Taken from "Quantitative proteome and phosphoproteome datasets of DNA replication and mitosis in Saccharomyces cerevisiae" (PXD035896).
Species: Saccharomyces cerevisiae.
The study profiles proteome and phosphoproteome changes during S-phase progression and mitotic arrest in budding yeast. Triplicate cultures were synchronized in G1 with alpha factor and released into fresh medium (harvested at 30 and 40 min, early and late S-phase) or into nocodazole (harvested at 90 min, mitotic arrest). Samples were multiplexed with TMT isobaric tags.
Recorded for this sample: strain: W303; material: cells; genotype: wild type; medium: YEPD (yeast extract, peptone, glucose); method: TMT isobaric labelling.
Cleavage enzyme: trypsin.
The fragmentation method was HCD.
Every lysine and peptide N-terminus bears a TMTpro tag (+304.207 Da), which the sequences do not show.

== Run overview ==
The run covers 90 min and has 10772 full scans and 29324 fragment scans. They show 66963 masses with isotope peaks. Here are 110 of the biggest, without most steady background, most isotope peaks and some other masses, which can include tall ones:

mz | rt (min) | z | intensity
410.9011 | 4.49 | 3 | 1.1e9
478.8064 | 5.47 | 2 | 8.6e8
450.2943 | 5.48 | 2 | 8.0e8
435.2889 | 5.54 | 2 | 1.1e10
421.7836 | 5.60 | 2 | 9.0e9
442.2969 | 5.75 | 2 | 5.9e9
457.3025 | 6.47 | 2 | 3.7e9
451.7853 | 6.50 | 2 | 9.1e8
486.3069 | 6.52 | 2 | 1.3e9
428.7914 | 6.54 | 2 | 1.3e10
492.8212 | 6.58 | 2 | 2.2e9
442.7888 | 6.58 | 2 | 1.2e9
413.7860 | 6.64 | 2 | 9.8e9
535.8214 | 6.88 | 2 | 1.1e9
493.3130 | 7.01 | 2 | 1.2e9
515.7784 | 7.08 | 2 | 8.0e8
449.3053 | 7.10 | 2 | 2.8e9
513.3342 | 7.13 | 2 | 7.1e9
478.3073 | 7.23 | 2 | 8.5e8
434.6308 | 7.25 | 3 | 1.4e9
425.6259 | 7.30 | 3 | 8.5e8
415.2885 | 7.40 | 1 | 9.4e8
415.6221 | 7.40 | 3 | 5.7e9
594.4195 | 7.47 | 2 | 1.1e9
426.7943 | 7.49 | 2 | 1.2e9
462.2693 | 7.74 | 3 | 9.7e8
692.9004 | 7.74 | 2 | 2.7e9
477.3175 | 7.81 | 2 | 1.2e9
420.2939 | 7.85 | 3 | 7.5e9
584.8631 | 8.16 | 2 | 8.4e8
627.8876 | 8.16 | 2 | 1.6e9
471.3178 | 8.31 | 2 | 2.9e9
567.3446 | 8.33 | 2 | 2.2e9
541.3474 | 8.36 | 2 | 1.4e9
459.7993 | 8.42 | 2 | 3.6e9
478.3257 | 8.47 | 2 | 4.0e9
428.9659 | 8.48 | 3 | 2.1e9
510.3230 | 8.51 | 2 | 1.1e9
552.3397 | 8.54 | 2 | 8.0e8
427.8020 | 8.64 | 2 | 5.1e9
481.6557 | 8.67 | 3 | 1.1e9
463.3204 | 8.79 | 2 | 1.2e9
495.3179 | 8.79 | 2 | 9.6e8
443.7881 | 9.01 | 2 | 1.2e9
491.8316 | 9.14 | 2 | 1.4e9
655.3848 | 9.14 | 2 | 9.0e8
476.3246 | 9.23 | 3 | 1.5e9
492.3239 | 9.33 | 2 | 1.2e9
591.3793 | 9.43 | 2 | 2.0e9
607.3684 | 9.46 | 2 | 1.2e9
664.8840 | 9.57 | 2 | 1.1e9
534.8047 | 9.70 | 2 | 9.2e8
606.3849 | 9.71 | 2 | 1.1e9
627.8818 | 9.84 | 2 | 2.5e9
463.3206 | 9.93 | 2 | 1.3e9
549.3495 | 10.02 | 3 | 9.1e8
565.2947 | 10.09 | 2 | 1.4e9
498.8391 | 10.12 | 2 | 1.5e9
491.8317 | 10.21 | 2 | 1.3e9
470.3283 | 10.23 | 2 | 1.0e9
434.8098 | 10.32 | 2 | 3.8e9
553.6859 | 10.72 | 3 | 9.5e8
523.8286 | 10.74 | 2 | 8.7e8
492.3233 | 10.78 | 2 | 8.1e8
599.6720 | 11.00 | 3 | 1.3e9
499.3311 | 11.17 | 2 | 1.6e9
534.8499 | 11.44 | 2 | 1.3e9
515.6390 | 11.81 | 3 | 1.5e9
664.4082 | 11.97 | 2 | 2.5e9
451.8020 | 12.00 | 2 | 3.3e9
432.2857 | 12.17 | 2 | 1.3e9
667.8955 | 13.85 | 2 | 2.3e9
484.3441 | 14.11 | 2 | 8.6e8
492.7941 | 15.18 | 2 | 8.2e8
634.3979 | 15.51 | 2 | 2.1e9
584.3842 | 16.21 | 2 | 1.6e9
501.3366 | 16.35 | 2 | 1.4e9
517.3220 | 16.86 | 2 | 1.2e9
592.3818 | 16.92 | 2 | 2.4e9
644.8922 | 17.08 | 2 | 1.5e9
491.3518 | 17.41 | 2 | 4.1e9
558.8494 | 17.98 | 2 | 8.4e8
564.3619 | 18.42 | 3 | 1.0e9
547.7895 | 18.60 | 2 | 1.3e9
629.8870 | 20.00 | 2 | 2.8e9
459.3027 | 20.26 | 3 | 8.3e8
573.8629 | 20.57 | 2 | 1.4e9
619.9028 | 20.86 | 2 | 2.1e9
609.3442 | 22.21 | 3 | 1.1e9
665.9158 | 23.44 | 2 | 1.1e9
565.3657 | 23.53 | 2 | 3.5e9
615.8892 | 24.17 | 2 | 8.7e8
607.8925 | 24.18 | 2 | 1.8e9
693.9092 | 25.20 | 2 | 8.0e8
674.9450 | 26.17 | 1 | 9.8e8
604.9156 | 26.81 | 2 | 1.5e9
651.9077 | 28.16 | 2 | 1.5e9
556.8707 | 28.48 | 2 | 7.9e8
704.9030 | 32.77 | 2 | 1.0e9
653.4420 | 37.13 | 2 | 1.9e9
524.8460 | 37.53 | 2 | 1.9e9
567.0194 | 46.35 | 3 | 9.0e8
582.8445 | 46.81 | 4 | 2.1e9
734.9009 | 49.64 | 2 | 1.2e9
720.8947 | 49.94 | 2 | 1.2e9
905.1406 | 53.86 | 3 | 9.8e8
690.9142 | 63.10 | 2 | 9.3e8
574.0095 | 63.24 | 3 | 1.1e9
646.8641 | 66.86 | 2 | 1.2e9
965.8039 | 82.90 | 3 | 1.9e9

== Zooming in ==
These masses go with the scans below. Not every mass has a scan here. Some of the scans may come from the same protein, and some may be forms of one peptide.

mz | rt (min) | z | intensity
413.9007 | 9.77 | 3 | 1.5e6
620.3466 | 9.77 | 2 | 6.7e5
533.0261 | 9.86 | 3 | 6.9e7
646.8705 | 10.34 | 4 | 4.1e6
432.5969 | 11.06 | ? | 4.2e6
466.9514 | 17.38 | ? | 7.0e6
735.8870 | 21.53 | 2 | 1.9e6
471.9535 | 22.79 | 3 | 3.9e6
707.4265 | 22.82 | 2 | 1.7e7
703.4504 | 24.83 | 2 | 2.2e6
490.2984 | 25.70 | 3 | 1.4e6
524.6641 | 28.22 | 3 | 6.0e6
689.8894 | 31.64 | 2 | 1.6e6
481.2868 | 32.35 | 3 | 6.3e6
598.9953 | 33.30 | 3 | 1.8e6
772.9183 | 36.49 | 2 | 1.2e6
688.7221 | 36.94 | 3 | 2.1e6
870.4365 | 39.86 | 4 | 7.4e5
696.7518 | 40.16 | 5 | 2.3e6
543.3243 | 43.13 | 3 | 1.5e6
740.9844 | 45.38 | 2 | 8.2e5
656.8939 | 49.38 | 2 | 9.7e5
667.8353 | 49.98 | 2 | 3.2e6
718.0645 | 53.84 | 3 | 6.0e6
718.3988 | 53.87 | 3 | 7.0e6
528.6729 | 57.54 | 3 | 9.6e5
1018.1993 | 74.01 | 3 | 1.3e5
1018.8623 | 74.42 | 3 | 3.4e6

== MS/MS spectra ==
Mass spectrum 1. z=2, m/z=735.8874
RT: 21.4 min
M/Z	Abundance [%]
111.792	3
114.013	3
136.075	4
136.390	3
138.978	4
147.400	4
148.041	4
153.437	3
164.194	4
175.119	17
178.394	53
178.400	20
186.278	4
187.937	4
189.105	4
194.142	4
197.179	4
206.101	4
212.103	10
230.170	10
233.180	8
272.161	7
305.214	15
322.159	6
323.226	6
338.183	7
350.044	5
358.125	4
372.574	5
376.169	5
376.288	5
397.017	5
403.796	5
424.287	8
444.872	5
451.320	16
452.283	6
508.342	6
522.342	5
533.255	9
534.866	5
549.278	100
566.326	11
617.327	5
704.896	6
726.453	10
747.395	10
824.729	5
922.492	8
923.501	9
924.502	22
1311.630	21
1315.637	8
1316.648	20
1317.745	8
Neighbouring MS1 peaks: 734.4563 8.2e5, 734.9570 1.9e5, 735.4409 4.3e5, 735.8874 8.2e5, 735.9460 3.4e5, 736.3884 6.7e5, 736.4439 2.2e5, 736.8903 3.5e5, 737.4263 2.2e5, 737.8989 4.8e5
Proposed sequence: FNIGADPNYR [about even]
Source protein: Ribonuclease P protein subunit RPR2 (RPR2, P40571), if the peptide is right
Ions assigned:
mz,ion
175.119,y1
338.183,y2
549.278,y4
452.283,b1
566.326,b2
922.492,b6
424.287,a1
136.075,immonium Y
305.214,whole tag

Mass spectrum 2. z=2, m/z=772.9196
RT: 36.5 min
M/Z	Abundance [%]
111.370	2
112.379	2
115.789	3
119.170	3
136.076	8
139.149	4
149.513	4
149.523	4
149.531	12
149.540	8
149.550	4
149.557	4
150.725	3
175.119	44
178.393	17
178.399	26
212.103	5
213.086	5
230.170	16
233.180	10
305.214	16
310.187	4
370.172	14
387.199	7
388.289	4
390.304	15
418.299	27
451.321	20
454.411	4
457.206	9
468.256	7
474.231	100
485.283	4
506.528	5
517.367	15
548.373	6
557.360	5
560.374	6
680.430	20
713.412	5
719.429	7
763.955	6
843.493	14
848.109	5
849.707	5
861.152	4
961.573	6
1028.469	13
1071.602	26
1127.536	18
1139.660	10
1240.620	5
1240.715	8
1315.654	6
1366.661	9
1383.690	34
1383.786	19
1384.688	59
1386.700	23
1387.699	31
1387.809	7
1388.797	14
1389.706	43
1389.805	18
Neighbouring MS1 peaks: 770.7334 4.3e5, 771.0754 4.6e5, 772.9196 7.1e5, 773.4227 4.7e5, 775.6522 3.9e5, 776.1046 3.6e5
Proposed sequence: IVYYLDSPDR [almost certain]
Source protein: NADH-cytochrome b5 reductase 1 (CBR1, P38626)
Ions assigned:
mz,ion
175.119,y1
387.199,y3
474.231,y4
1028.469,y8
1127.536,y9
418.299,b1
517.367,b2
680.430,b3
843.493,b4
1071.602,b6
370.172,y3-NH3
457.206,y4-NH3
390.304,a1
136.076,immonium Y
305.214,whole tag

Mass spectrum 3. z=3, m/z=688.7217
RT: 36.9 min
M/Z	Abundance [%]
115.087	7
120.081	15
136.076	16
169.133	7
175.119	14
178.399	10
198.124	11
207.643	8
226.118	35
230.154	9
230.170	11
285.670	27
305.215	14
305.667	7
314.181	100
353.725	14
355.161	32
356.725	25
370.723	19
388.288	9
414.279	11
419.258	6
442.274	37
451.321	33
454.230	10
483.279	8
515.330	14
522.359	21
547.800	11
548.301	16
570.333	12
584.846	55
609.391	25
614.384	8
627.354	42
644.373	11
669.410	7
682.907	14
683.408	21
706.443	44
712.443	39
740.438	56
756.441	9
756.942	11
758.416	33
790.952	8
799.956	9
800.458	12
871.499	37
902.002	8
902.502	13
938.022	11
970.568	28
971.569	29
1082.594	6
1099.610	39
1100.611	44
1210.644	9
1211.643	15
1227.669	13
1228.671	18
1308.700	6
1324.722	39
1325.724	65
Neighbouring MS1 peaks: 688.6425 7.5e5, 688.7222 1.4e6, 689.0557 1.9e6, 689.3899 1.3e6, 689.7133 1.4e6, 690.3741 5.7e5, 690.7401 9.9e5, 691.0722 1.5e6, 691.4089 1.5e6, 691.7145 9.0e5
Proposed sequence: HQGLPQEVLNENLLR [almost certain]
Source protein: Alpha-S1-casein (CSN1S1, P02662, Bos taurus), a common contaminant
Ions assigned:
mz,ion
175.119,y1
515.330,y4
644.373,y5
758.416,y6
871.499,y7
970.568,y8
1099.610,y9
1227.669,y10
1324.722,y11
442.274,b1
570.333,b2
285.670,b2^2
627.354,b3
314.181,b3^2
740.438,b4
370.723,b4^2
483.279,b6^2
547.800,b7^2
1082.594,y9-NH3
1210.644,y10-NH3
305.667,b3-NH3^2
414.279,a1
712.443,a4
198.124,int PQ-CO
226.118,int PQ
355.161,int PQE
454.230,int PQEV
305.215,whole tag
971.569,y8 iso1
1100.611,y9 iso1
1228.671,y10 iso1

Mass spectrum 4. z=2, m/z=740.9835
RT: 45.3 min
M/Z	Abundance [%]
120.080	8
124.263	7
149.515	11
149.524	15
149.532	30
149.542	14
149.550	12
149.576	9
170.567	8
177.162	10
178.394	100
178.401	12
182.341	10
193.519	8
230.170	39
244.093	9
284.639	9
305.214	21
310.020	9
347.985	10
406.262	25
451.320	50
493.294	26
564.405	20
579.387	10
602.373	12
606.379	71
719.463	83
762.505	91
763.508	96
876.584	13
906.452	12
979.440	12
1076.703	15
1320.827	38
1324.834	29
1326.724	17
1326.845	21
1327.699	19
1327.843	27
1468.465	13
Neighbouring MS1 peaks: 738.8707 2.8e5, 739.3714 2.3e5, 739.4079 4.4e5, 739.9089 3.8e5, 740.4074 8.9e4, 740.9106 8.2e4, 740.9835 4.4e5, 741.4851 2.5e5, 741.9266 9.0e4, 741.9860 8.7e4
Proposed sequence: TSLLPTIK [almost certain]
Source protein: Ribonuclease P protein subunit RPR2 (RPR2, P40571)
Ions assigned:
mz,ion
451.320,y1
564.405,y2
762.505,y4
406.262,b1
493.294,b2
606.379,b3
719.463,b4
305.214,whole tag

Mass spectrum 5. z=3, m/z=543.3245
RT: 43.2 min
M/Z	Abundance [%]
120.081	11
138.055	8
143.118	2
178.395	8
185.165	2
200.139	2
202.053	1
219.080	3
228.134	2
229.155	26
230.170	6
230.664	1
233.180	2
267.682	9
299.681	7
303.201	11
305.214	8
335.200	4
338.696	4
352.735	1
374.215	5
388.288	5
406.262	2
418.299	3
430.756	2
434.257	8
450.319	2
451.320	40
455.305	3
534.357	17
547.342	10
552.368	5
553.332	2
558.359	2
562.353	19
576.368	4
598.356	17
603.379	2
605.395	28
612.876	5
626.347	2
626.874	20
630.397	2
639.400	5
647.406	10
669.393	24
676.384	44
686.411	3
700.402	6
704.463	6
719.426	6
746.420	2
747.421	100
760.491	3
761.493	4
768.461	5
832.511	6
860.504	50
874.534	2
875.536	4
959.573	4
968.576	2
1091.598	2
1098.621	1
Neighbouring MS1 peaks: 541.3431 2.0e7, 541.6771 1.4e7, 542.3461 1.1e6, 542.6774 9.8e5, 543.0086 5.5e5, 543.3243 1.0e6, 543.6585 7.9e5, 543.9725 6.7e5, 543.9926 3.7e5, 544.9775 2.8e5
Proposed sequence: ELEALVAM[+15.9949]K [almost certain]
Source protein: NADH-cytochrome b5 reductase 1 (CBR1, P38626)
Ions assigned:
mz,ion
451.320,y1
598.356,y2
299.681,y2^2
669.393,y3
335.200,y3^2
768.461,y4
434.257,b1
547.342,b2
676.384,b3
747.421,b4
860.504,b5
959.573,b6
534.357,y2-CH4SO
267.682,y2-CH4SO^2
605.395,y3-CH4SO
303.201,y3-CH4SO^2
704.463,y4-CH4SO
406.262,a1
719.426,a4
832.511,a5
219.080,int AM[+15.9949]
305.214,whole tag

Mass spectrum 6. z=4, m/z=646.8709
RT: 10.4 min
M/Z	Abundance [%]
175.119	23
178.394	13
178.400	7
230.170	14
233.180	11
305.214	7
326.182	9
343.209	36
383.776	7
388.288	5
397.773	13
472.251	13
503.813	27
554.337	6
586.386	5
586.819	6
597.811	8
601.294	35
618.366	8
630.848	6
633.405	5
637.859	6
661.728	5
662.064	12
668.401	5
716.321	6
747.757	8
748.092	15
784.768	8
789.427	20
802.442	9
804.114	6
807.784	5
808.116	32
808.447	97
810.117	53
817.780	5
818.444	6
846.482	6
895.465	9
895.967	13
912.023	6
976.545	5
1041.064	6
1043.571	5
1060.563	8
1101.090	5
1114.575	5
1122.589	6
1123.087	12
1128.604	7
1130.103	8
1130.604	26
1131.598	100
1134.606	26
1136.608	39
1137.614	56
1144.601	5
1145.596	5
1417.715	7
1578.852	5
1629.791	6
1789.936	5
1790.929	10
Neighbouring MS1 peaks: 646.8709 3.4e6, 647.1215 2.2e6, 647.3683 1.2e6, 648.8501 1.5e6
Proposed sequence: GKPDTQVTKDEEPAR at M+1 [almost certain]
Source protein: Acetyl-CoA acetyltransferase (ERG10, P41338)
Ions assigned:
mz,ion
175.119,y1
343.209,y3
472.251,y4
601.294,y5
716.321,y6
789.427,y11^2
1789.936,y13
895.465,y13^2
397.773,b2^2
503.813,b4^2
554.337,b5^2
618.366,b6^2
661.728,b10^3
747.757,b12^3
326.182,y3-NH3
1130.604,y7-H2O
1131.598,y7-NH3
305.214,whole tag
662.064,b10^3 iso1
748.092,b12^3 iso1
895.967,y13^2 iso1
1790.929,y13 iso1

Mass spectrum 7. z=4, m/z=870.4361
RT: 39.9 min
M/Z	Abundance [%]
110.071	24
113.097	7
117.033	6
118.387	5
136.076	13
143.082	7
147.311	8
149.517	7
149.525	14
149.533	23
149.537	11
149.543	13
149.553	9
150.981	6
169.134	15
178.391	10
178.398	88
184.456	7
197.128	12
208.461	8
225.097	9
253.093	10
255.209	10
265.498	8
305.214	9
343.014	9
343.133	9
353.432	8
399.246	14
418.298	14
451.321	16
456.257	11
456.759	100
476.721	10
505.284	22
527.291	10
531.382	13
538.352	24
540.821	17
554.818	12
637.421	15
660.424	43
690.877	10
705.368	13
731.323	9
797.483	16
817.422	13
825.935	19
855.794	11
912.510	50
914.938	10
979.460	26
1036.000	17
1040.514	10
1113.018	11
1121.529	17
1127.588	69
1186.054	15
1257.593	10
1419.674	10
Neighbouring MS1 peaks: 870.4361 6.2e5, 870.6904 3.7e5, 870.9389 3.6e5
Proposed sequence: LIEHDPVEGNLEFDSTNHPDYDVSK [almost certain]
Source protein: Signal recognition particle subunit SRP14 (SRP14, P38985)
Ions assigned:
mz,ion
451.321,y1
538.352,y2
637.421,y3
1127.588,y7
914.938,y13^2
979.460,y14^2
1036.000,y15^2
1121.529,y17^2
1186.054,y18^2
418.298,b1
531.382,b2
660.424,b3
797.483,b4
399.246,b4^2
912.510,b5
456.759,b5^2
505.284,b6^2
554.818,b7^2
825.935,b12^2
1113.018,y17-NH3^2
817.422,b12-NH3^2
169.134,int PV-CO
197.128,int PV
225.097,int HD-CO
253.093,int HD
110.071,immonium H
136.076,immonium Y
305.214,whole tag

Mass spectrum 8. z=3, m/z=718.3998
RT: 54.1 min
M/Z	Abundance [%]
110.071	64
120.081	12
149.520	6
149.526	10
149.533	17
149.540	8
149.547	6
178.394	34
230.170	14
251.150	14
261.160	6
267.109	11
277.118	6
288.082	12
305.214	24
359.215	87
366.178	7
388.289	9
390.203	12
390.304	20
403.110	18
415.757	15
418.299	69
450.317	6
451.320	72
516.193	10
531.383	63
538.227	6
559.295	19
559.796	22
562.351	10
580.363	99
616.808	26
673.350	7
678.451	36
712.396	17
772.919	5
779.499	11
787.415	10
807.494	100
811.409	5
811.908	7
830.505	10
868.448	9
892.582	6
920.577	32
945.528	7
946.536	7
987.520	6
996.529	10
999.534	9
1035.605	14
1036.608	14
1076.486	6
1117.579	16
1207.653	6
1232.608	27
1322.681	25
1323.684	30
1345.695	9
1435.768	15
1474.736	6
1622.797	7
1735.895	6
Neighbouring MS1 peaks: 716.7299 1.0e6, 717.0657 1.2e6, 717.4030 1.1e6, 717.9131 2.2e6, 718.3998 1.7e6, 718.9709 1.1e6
Proposed sequence: ILFEIN[+0.9840]GDDLHEK at M+1 [highly likely]
Source protein: Large ribosomal subunit protein uL16m (MRPL16, P38064)
Ions assigned:
mz,ion
451.320,y1
580.363,y2
359.215,y3^2
830.505,y4
415.757,y4^2
945.528,y5
1117.579,y7
559.295,y7^2
1232.608,y8
616.808,y8^2
1345.695,y9
673.350,y9^2
1474.736,y10
811.409,y11^2
418.299,b1
531.383,b2
678.451,b3
807.494,b4
920.577,b5
1035.605,b6
1207.653,b8
1322.681,b9
1435.768,b10
562.351,y2-H2O
390.304,a1
779.499,a4
892.582,a5
712.396,precursor-NH3^3
251.150,int LH
261.160,int LF
267.109,int HE
277.118,int FE
288.082,int N[+0.9840]GD
366.178,int DLH
390.203,int LFE
403.110,int N[+0.9840]GDD
110.071,immonium H
120.081,immonium F
305.214,whole tag
559.796,y7^2 iso1
811.908,y11^2 iso1
946.536,y5 iso1
1036.608,b6 iso1
1323.684,b9 iso1

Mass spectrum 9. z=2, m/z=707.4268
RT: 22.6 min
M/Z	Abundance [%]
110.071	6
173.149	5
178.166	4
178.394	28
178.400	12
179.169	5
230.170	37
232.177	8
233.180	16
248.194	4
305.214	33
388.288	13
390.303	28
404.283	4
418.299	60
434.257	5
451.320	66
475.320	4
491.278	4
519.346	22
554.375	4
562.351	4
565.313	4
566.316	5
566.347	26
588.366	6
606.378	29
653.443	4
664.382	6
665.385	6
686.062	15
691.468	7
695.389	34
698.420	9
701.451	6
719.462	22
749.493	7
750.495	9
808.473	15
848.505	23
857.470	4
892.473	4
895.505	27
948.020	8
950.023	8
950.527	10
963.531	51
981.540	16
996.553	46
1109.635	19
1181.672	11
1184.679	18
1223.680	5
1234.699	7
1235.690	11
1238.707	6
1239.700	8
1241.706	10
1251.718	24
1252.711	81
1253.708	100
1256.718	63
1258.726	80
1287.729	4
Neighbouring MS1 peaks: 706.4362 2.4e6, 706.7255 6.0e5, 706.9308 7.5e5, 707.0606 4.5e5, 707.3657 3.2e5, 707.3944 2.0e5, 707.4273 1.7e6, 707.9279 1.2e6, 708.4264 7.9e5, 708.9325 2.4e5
Proposed sequence: LTSIEDK [almost certain]
Source protein: Synaptobrevin homolog 2 (SNC2, P33328) (or a close relative)
Ions assigned:
mz,ion
451.320,y1
566.347,y2
695.389,y3
808.473,y4
895.505,y5
996.553,y6
418.299,b1
519.346,b2
606.378,b3
719.462,b4
848.505,b5
963.531,b6
588.366,b3-H2O
701.451,b4-H2O
390.303,a1
691.468,a4
698.420,precursor-H2O^2
305.214,whole tag

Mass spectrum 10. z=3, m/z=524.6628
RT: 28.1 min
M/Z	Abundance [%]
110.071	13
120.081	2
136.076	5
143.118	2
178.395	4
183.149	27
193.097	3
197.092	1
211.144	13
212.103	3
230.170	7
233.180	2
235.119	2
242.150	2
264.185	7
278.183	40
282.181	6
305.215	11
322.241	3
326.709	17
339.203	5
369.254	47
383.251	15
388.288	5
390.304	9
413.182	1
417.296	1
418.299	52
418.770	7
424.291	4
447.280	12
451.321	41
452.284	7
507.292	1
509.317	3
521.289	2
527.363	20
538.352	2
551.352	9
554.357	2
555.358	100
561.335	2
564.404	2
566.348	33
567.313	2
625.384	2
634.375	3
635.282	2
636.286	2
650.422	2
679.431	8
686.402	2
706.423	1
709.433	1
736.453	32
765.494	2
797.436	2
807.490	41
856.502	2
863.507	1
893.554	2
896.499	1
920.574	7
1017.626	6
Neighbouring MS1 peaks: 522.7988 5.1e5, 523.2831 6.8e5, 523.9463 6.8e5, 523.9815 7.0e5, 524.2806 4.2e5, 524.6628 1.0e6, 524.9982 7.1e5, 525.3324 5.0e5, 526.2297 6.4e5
Proposed sequence: LHPLAGLDK [almost certain]
Source protein: Mitochondrial import inner membrane translocase subunit TIM23 (TIM23, P32897)
Ions assigned:
mz,ion
451.321,y1
566.348,y2
679.431,y3
736.453,y4
807.490,y5
920.574,y6
1017.626,y7
509.317,y7^2
418.299,b1
555.358,b2
278.183,b2^2
326.709,b3^2
765.494,b4
383.251,b4^2
418.770,b5^2
893.554,b6
447.280,b6^2
561.335,b8^2
390.304,a1
527.363,a2
183.149,int PL-CO
211.144,int PL
235.119,int HP
242.150,int LAG
282.181,int PLA
339.203,int PLAG
452.284,int PLAGL
567.313,int PLAGLD
110.071,immonium H
305.215,whole tag

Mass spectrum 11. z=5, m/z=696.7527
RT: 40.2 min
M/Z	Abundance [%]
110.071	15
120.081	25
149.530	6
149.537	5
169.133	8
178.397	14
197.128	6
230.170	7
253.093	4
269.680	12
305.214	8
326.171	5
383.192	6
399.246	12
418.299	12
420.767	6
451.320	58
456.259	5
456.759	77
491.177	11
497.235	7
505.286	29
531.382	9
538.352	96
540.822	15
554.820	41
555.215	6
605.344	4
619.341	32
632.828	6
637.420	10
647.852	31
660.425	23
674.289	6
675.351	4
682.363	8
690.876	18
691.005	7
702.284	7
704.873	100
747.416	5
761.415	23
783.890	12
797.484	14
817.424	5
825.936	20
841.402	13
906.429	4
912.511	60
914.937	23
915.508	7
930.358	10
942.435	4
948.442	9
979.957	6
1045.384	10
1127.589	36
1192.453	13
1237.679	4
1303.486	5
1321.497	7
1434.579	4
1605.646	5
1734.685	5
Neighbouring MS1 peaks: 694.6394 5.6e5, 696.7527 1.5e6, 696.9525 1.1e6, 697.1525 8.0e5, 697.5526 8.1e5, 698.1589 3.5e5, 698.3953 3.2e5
Proposed sequence: LIEHDPVEGNLEFDSTNHPDYDVSK at M+1 [almost certain]
Source protein: Signal recognition particle subunit SRP14 (SRP14, P38985)
Ions assigned:
mz,ion
451.320,y1
538.352,y2
269.680,y2^2
637.420,y3
915.508,y5
1127.589,y7
632.828,y8^2
783.890,y11^2
841.402,y12^2
914.937,y13^2
691.005,y15^3
418.299,b1
531.382,b2
660.425,b3
797.484,b4
399.246,b4^2
912.511,b5
456.759,b5^2
505.286,b6^2
554.820,b7^2
1237.679,b8
619.341,b8^2
647.852,b9^2
704.873,b10^2
761.415,b11^2
825.936,b12^2
906.429,y13-NH3^2
817.424,b12-NH3^2
169.133,int PV-CO
197.128,int PV
253.093,int HD
326.171,int PVE
383.192,int PVEG
491.177,int PDYD
497.235,int PVEGN
110.071,immonium H
120.081,immonium F
305.214,whole tag

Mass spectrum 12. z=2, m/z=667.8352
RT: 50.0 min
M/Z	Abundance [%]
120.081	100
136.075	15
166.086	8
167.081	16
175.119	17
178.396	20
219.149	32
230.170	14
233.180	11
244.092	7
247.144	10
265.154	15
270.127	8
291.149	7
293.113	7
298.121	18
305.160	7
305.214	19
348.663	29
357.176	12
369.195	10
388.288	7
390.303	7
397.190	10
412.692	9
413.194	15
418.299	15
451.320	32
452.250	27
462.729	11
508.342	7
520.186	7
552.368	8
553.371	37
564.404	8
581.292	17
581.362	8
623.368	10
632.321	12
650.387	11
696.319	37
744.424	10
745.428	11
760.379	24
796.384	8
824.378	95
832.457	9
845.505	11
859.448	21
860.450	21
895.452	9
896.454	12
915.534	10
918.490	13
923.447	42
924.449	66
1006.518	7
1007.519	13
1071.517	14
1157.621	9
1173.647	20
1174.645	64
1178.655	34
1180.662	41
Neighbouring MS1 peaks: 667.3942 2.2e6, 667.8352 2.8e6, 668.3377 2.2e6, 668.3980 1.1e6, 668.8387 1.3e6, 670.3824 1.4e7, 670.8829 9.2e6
Proposed sequence: M[+15.9949]EDQVFVF [almost certain]
Source protein: NADH-cytochrome b5 reductase 1 (CBR1, P38626)
Ions assigned:
mz,ion
166.086,y1
265.154,y2
452.250,b1
581.292,b2
696.319,b3
824.378,b4
923.447,b5
247.144,y2-H2O
632.321,b3-CH4SO
760.379,b4-CH4SO
859.448,b5-CH4SO
1006.518,b6-CH4SO
796.384,a4
895.452,a5
120.081,immonium F
305.214,whole tag
860.450,b5-CH4SO iso1

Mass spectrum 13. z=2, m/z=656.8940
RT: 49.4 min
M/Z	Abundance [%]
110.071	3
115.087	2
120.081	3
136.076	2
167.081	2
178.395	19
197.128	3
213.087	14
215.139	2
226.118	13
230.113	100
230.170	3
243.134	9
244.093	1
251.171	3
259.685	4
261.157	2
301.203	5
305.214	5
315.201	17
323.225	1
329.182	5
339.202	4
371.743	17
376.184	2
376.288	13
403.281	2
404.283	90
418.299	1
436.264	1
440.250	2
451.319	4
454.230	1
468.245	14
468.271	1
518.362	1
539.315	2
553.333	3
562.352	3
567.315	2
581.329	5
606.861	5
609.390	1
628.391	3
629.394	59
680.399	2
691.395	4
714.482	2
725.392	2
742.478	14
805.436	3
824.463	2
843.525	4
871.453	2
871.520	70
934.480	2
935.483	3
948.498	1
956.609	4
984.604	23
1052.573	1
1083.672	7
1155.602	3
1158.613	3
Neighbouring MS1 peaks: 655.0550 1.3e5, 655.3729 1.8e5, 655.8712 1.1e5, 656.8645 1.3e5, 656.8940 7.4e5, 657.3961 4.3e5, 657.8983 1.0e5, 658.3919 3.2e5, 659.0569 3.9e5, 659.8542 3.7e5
Proposed sequence: VPQLEIVPN [almost certain]
Source protein: Alpha-S1-casein (CSN1S1, P02662, Bos taurus), a common contaminant
Ions assigned:
mz,ion
230.113,y2
329.182,y3
404.283,b1
629.394,b3
742.478,b4
871.520,b5
984.604,b6
1083.672,b7
213.087,y2-NH3
376.288,a1
714.482,a4
843.525,a5
956.609,a6
197.128,int VP
215.139,int LE-CO
226.118,int PQ
243.134,int LE
339.202,int PQL
468.245,int PQLE
581.329,int PQLEI
680.399,int PQLEIV
305.214,whole tag

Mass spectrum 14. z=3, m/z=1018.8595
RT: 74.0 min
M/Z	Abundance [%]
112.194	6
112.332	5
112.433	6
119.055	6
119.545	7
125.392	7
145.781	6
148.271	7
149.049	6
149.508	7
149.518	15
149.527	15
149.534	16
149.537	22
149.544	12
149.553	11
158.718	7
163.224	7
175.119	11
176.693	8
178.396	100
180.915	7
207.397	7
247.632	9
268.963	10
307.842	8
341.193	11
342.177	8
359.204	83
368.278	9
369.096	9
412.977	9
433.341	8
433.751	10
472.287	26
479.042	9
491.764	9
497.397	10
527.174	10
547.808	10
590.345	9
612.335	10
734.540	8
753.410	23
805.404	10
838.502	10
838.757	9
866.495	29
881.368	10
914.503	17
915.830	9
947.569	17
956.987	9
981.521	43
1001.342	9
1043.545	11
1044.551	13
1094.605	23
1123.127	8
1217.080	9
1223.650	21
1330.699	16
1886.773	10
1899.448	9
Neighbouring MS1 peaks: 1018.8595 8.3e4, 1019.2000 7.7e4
Proposed sequence: GVEYLDLEEEQLSSLEGSQGLIPSR at M+2 [almost certain]
Source protein: Mitochondrial import inner membrane translocase subunit TIM23 (TIM23, P32897)
Ions assigned:
mz,ion
175.119,y1
359.204,y3
472.287,y4
914.503,y9
1043.545,y10
1330.699,y13
590.345,b3
753.410,b4
866.495,b5
981.521,b6
1094.605,b7
1223.650,b8
341.193,y3-H2O
342.177,y3-NH3
838.502,a5
1044.551,y10 iso1

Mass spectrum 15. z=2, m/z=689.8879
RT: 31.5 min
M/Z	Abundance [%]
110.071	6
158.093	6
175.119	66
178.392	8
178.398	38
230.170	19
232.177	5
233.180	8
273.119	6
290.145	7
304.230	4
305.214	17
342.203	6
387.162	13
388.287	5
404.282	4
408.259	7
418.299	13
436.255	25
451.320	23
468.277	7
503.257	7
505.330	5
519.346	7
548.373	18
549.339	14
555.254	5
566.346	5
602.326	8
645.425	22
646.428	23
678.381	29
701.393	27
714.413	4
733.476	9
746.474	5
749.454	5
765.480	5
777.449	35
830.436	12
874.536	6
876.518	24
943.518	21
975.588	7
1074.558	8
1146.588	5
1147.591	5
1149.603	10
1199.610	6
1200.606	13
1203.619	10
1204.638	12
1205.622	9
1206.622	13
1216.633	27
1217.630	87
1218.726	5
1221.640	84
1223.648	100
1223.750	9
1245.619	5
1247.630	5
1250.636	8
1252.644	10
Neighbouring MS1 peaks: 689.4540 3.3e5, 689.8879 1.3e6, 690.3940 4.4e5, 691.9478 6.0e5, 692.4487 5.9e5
Proposed sequence: MIEVVVNDR [almost certain]
Source protein: Ubiquitin-like modifier HUB1 (HUB1, Q6Q546)
Ions assigned:
mz,ion
175.119,y1
290.145,y2
503.257,y4
602.326,y5
701.393,y6
830.436,y7
943.518,y8
436.255,b1
549.339,b2
678.381,b3
777.449,b4
876.518,b5
975.588,b6
158.093,y1-NH3
273.119,y2-NH3
387.162,y3-NH3
408.259,a1
749.454,a4
342.203,int IEV
305.214,whole tag

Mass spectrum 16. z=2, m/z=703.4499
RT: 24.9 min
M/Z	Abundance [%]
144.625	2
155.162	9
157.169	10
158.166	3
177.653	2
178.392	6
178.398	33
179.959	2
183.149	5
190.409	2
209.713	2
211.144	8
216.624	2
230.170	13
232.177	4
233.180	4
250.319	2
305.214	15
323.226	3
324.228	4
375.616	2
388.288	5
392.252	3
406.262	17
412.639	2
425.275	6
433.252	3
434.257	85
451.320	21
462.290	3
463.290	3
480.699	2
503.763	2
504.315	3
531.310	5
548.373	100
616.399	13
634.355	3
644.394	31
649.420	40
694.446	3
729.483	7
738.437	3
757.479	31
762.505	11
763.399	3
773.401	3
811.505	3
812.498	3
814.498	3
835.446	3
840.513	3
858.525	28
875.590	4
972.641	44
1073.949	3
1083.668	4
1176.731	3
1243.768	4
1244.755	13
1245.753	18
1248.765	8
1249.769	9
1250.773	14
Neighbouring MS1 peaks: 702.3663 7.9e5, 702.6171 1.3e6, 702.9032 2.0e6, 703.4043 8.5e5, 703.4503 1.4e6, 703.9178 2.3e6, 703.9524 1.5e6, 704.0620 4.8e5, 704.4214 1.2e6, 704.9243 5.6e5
Proposed sequence: EPLITPK [almost certain]
Source protein: Iron-sulfur assembly protein 2 (ISA2, Q12425)
Ions assigned:
mz,ion
451.320,y1
548.373,y2
649.420,y3
762.505,y4
875.590,y5
972.641,y6
434.257,b1
531.310,b2
644.394,b3
757.479,b4
858.525,b5
840.513,b5-H2O
406.262,a1
616.399,a3
729.483,a4
694.446,precursor-H2O^2
183.149,int PL-CO
211.144,int PL
324.228,int PLI
425.275,int PLIT
305.214,whole tag

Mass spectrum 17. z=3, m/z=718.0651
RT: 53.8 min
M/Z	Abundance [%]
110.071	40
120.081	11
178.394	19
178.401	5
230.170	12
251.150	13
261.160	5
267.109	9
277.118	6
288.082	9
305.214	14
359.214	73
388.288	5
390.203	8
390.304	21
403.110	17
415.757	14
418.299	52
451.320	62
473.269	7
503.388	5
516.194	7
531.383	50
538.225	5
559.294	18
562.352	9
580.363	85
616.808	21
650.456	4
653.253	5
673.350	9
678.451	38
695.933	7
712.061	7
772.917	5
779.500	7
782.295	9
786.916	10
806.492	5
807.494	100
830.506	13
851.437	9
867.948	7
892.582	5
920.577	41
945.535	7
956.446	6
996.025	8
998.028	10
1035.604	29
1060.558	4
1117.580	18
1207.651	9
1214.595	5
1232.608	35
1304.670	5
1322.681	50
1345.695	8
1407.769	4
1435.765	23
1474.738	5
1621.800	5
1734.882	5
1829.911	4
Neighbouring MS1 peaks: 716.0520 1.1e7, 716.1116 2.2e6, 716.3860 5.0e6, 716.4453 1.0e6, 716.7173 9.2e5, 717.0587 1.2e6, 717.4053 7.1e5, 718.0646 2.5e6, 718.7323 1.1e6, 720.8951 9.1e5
Proposed sequence: ILFEIN[+0.9840]GDDLHEK [almost certain]
Source protein: Large ribosomal subunit protein uL16m (MRPL16, P38064)
Ions assigned:
mz,ion
451.320,y1
580.363,y2
359.214,y3^2
830.506,y4
415.757,y4^2
945.535,y5
473.269,y5^2
1060.558,y6
1117.580,y7
559.294,y7^2
1232.608,y8
616.808,y8^2
1345.695,y9
673.350,y9^2
1474.738,y10
1621.800,y11
1734.882,y12
867.948,y12^2
418.299,b1
531.383,b2
678.451,b3
807.494,b4
920.577,b5
1035.604,b6
1207.651,b8
1322.681,b9
1435.765,b10
786.916,b11^2
851.437,b12^2
562.352,y2-H2O
1214.595,y8-H2O
1304.670,b9-H2O
390.304,a1
503.388,a2
650.456,a3
779.500,a4
892.582,a5
1407.769,a10
712.061,precursor-H2O^3
251.150,int LH
261.160,int LF
267.109,int HE
277.118,int FE
288.082,int N[+0.9840]GD
390.203,int LFE
403.110,int N[+0.9840]GDD
110.071,immonium H
120.081,immonium F
305.214,whole tag

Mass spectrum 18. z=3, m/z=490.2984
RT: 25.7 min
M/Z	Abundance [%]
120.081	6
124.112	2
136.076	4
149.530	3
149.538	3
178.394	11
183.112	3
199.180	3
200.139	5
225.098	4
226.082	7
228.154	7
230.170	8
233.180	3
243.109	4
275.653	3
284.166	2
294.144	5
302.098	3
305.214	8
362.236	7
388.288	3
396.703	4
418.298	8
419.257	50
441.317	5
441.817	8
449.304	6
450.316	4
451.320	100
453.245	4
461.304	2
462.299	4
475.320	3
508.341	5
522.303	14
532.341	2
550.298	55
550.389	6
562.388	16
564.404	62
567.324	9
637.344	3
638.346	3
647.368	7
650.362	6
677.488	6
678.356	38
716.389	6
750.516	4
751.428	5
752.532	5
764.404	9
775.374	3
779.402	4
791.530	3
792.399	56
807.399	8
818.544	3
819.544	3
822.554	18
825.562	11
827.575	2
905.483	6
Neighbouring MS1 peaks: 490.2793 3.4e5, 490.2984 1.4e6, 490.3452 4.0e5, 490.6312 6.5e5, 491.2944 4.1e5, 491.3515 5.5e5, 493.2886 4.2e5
Proposed sequence: GGMQNLIK [almost certain]
Source protein: Signal recognition particle subunit SRP14 (SRP14, P38985)
Ions assigned:
mz,ion
451.320,y1
564.404,y2
677.488,y3
791.530,y4
362.236,b1
419.257,b2
550.298,b3
678.356,b4
792.399,b5
905.483,b6
775.374,b5-NH3
522.303,a3
650.362,a4
764.404,a5
243.109,int QN
305.214,whole tag

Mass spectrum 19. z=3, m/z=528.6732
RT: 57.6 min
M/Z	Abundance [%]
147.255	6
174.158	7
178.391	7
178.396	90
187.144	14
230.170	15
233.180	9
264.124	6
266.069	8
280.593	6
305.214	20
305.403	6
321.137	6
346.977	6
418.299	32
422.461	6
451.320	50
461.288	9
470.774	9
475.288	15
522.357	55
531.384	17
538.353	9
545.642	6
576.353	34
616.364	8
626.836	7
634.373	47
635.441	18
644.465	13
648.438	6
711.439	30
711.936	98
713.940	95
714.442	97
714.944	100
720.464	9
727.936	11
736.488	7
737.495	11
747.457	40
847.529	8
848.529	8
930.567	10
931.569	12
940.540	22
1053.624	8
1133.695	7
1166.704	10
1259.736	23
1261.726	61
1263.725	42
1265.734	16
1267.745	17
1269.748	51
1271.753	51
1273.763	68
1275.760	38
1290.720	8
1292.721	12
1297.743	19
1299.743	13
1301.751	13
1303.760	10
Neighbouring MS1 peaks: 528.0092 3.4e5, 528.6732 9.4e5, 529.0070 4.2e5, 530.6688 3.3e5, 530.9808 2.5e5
Proposed sequence: LILASMLSK [highly likely]
Source protein: Mitochondrial nicotinamide adenine dinucleotide transporter 2 (YEA6, P39953)
Ions assigned:
mz,ion
451.320,y1
538.353,y2
940.540,y6
470.774,y6^2
1053.624,y7
1166.704,y8
418.299,b1
531.384,b2
644.465,b3
1133.695,b8
305.214,whole tag

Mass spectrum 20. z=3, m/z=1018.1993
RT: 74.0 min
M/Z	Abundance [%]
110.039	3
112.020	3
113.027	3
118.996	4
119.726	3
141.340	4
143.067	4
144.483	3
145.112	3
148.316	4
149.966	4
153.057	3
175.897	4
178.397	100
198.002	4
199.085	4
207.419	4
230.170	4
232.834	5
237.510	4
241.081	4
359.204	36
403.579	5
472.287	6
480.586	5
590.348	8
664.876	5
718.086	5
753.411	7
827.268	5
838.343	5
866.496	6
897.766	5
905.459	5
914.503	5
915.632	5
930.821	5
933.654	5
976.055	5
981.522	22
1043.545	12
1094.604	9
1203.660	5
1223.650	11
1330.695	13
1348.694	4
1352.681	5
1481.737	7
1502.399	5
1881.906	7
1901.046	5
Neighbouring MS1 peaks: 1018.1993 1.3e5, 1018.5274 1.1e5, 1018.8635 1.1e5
Proposed sequence: GVEYLDLEEEQLSSLEGSQGLIPSR [highly likely]
Source protein: Mitochondrial import inner membrane translocase subunit TIM23 (TIM23, P32897)
Ions assigned:
mz,ion
359.204,y3
472.287,y4
914.503,y9
1043.545,y10
1330.695,y13
590.348,b3
753.411,b4
866.496,b5
981.522,b6
1094.604,b7
1223.650,b8
1352.681,b9
1481.737,b10

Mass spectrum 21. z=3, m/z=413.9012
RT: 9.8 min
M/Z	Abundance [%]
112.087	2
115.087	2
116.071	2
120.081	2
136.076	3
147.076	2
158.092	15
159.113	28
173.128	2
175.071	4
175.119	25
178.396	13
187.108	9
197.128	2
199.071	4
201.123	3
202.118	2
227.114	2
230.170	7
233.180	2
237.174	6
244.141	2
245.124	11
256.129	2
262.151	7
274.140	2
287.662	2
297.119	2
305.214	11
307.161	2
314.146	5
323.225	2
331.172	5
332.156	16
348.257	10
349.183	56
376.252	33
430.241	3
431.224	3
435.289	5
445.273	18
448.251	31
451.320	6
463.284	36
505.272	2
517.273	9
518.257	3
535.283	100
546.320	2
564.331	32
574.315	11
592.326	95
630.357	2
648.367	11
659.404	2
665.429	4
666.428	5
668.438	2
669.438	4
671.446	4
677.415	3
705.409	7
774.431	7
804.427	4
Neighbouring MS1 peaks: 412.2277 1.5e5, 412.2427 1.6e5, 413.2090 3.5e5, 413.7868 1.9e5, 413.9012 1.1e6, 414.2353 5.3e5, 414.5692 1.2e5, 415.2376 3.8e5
Proposed sequence: ASEISVSSR [almost certain]
Source protein: Signal recognition particle subunit SRP14 (SRP14, P38985)
Ions assigned:
mz,ion
175.119,y1
262.151,y2
349.183,y3
448.251,y4
535.283,y5
648.367,y6
376.252,b1
463.284,b2
592.326,b3
705.409,b4
158.092,y1-NH3
244.141,y2-H2O
245.124,y2-NH3
331.172,y3-H2O
332.156,y3-NH3
430.241,y4-H2O
431.224,y4-NH3
517.273,y5-H2O
518.257,y5-NH3
630.357,y6-H2O
445.273,b2-H2O
574.315,b3-H2O
774.431,b5-H2O
348.257,a1
435.289,a2
564.331,a3
677.415,a4
147.076,int SS-CO
159.113,int SV-CO
173.128,int IS-CO
175.071,int SS
187.108,int SV
201.123,int IS
256.129,int SVS-H2O
274.140,int SVS
112.087,immonium R-NH3
305.214,whole tag

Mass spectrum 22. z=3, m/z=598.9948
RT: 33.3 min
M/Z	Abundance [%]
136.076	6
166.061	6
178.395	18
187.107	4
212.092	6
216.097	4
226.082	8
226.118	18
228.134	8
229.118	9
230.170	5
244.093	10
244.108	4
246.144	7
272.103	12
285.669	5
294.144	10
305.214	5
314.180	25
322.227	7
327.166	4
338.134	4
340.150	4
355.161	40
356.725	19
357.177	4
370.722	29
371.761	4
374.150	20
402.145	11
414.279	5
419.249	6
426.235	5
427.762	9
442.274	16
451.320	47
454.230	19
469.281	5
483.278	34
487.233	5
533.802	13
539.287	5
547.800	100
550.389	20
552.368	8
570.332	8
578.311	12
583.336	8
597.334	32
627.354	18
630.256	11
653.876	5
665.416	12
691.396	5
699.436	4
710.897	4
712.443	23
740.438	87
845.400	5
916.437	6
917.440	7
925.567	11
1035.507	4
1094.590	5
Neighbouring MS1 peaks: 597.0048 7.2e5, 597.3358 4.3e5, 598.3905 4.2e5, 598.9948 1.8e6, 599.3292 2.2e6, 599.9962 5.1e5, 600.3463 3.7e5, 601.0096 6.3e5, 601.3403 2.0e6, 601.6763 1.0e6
Compared with scan 3, this peptide measures about 269.18 Da lighter. The peaks in common include that scan's b2, b2^2, b3, b3^2, b4, b4^2, b6^2 and b7^2. Moved by the same mass: scan 3's y4 to 246.144 (y2 here).
Proposed sequence: HQGLPQEVLNENL [almost certain]
Source protein: Alpha-S1-casein (CSN1S1, P02662, Bos taurus), a common contaminant
Ions assigned:
mz,ion
246.144,y2
442.274,b1
570.332,b2
285.669,b2^2
627.354,b3
314.180,b3^2
740.438,b4
370.722,b4^2
419.249,b5^2
483.278,b6^2
1094.590,b7
547.800,b7^2
597.334,b8^2
653.876,b9^2
710.897,b10^2
228.134,y2-H2O
229.118,y2-NH3
357.177,y3-H2O
539.287,b7-NH3^2
414.279,a1
712.443,a4
216.097,int NE-CO
226.082,int NE-H2O
226.118,int PQ
244.093,int NE
355.161,int PQE
454.230,int PQEV
305.214,whole tag

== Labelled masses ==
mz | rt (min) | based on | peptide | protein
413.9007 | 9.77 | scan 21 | ASEISVSSR | SRP14
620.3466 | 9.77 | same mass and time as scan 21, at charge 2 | ASEISVSSR | SRP14
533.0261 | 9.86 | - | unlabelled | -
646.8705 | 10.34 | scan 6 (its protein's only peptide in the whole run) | GKPDTQVTKDEEPAR at M+1 | ERG10 (rests on one peptide)
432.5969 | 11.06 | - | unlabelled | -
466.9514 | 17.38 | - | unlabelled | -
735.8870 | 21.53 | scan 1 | FNIGADPNYR (uncertain) | RPR2, if the peptide is right
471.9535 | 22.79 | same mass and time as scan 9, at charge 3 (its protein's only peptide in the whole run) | LTSIEDK | SNC2 (or a close relative) (rests on one peptide)
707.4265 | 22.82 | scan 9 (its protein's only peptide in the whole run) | LTSIEDK | SNC2 (or a close relative) (rests on one peptide)
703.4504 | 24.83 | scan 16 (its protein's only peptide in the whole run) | EPLITPK | ISA2 (rests on one peptide)
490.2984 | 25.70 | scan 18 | GGMQNLIK | SRP14
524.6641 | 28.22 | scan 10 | LHPLAGLDK | TIM23
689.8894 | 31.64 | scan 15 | MIEVVVNDR | HUB1
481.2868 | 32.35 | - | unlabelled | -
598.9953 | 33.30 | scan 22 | HQGLPQEVLNENL | CSN1S1 of Bos taurus, a contaminant
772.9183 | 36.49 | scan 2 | IVYYLDSPDR | CBR1
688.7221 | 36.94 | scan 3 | HQGLPQEVLNENLLR | CSN1S1 of Bos taurus, a contaminant
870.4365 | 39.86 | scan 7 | LIEHDPVEGNLEFDSTNHPDYDVSK | SRP14
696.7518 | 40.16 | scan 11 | LIEHDPVEGNLEFDSTNHPDYDVSK at M+1 | SRP14
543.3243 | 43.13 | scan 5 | ELEALVAM[+15.9949]K | CBR1
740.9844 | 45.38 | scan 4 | TSLLPTIK | RPR2
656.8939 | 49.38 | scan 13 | VPQLEIVPN | CSN1S1 of Bos taurus, a contaminant
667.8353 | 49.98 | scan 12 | M[+15.9949]EDQVFVF | CBR1
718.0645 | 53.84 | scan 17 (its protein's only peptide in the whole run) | ILFEIN[+0.9840]GDDLHEK | MRPL16 (rests on one peptide)
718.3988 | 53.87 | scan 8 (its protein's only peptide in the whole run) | ILFEIN[+0.9840]GDDLHEK at M+1 | MRPL16 (rests on one peptide)
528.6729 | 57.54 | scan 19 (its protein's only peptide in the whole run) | LILASMLSK | YEA6 (rests on one peptide)
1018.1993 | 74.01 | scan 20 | GVEYLDLEEEQLSSLEGSQGLIPSR | TIM23
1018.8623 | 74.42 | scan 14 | GVEYLDLEEEQLSSLEGSQGLIPSR at M+2 | TIM23

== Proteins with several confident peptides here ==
- Scans 2, 5 and 12: 3 peptides of NADH-cytochrome b5 reductase 1 (CBR1, P38626). These scans cover residues 195-203, 209-218 and 277-284 of its 284 residues.
- Scans 3, 13 and 22: 3 peptides of Alpha-S1-casein (CSN1S1, P02662, Bos taurus), a common contaminant. These scans cover residues 23-37 and 121-129 of its 214 residues.
- Scans 7, 11, 18 and 21: 3 peptides of Signal recognition particle subunit SRP14 (SRP14, P38985). These scans cover residues 37-61, 63-71 and 115-122 of its 146 residues.
- Scans 10, 14 and 20: 2 peptides of Mitochondrial import inner membrane translocase subunit TIM23 (TIM23, P32897). These scans cover residues 58-91 of its 222 residues.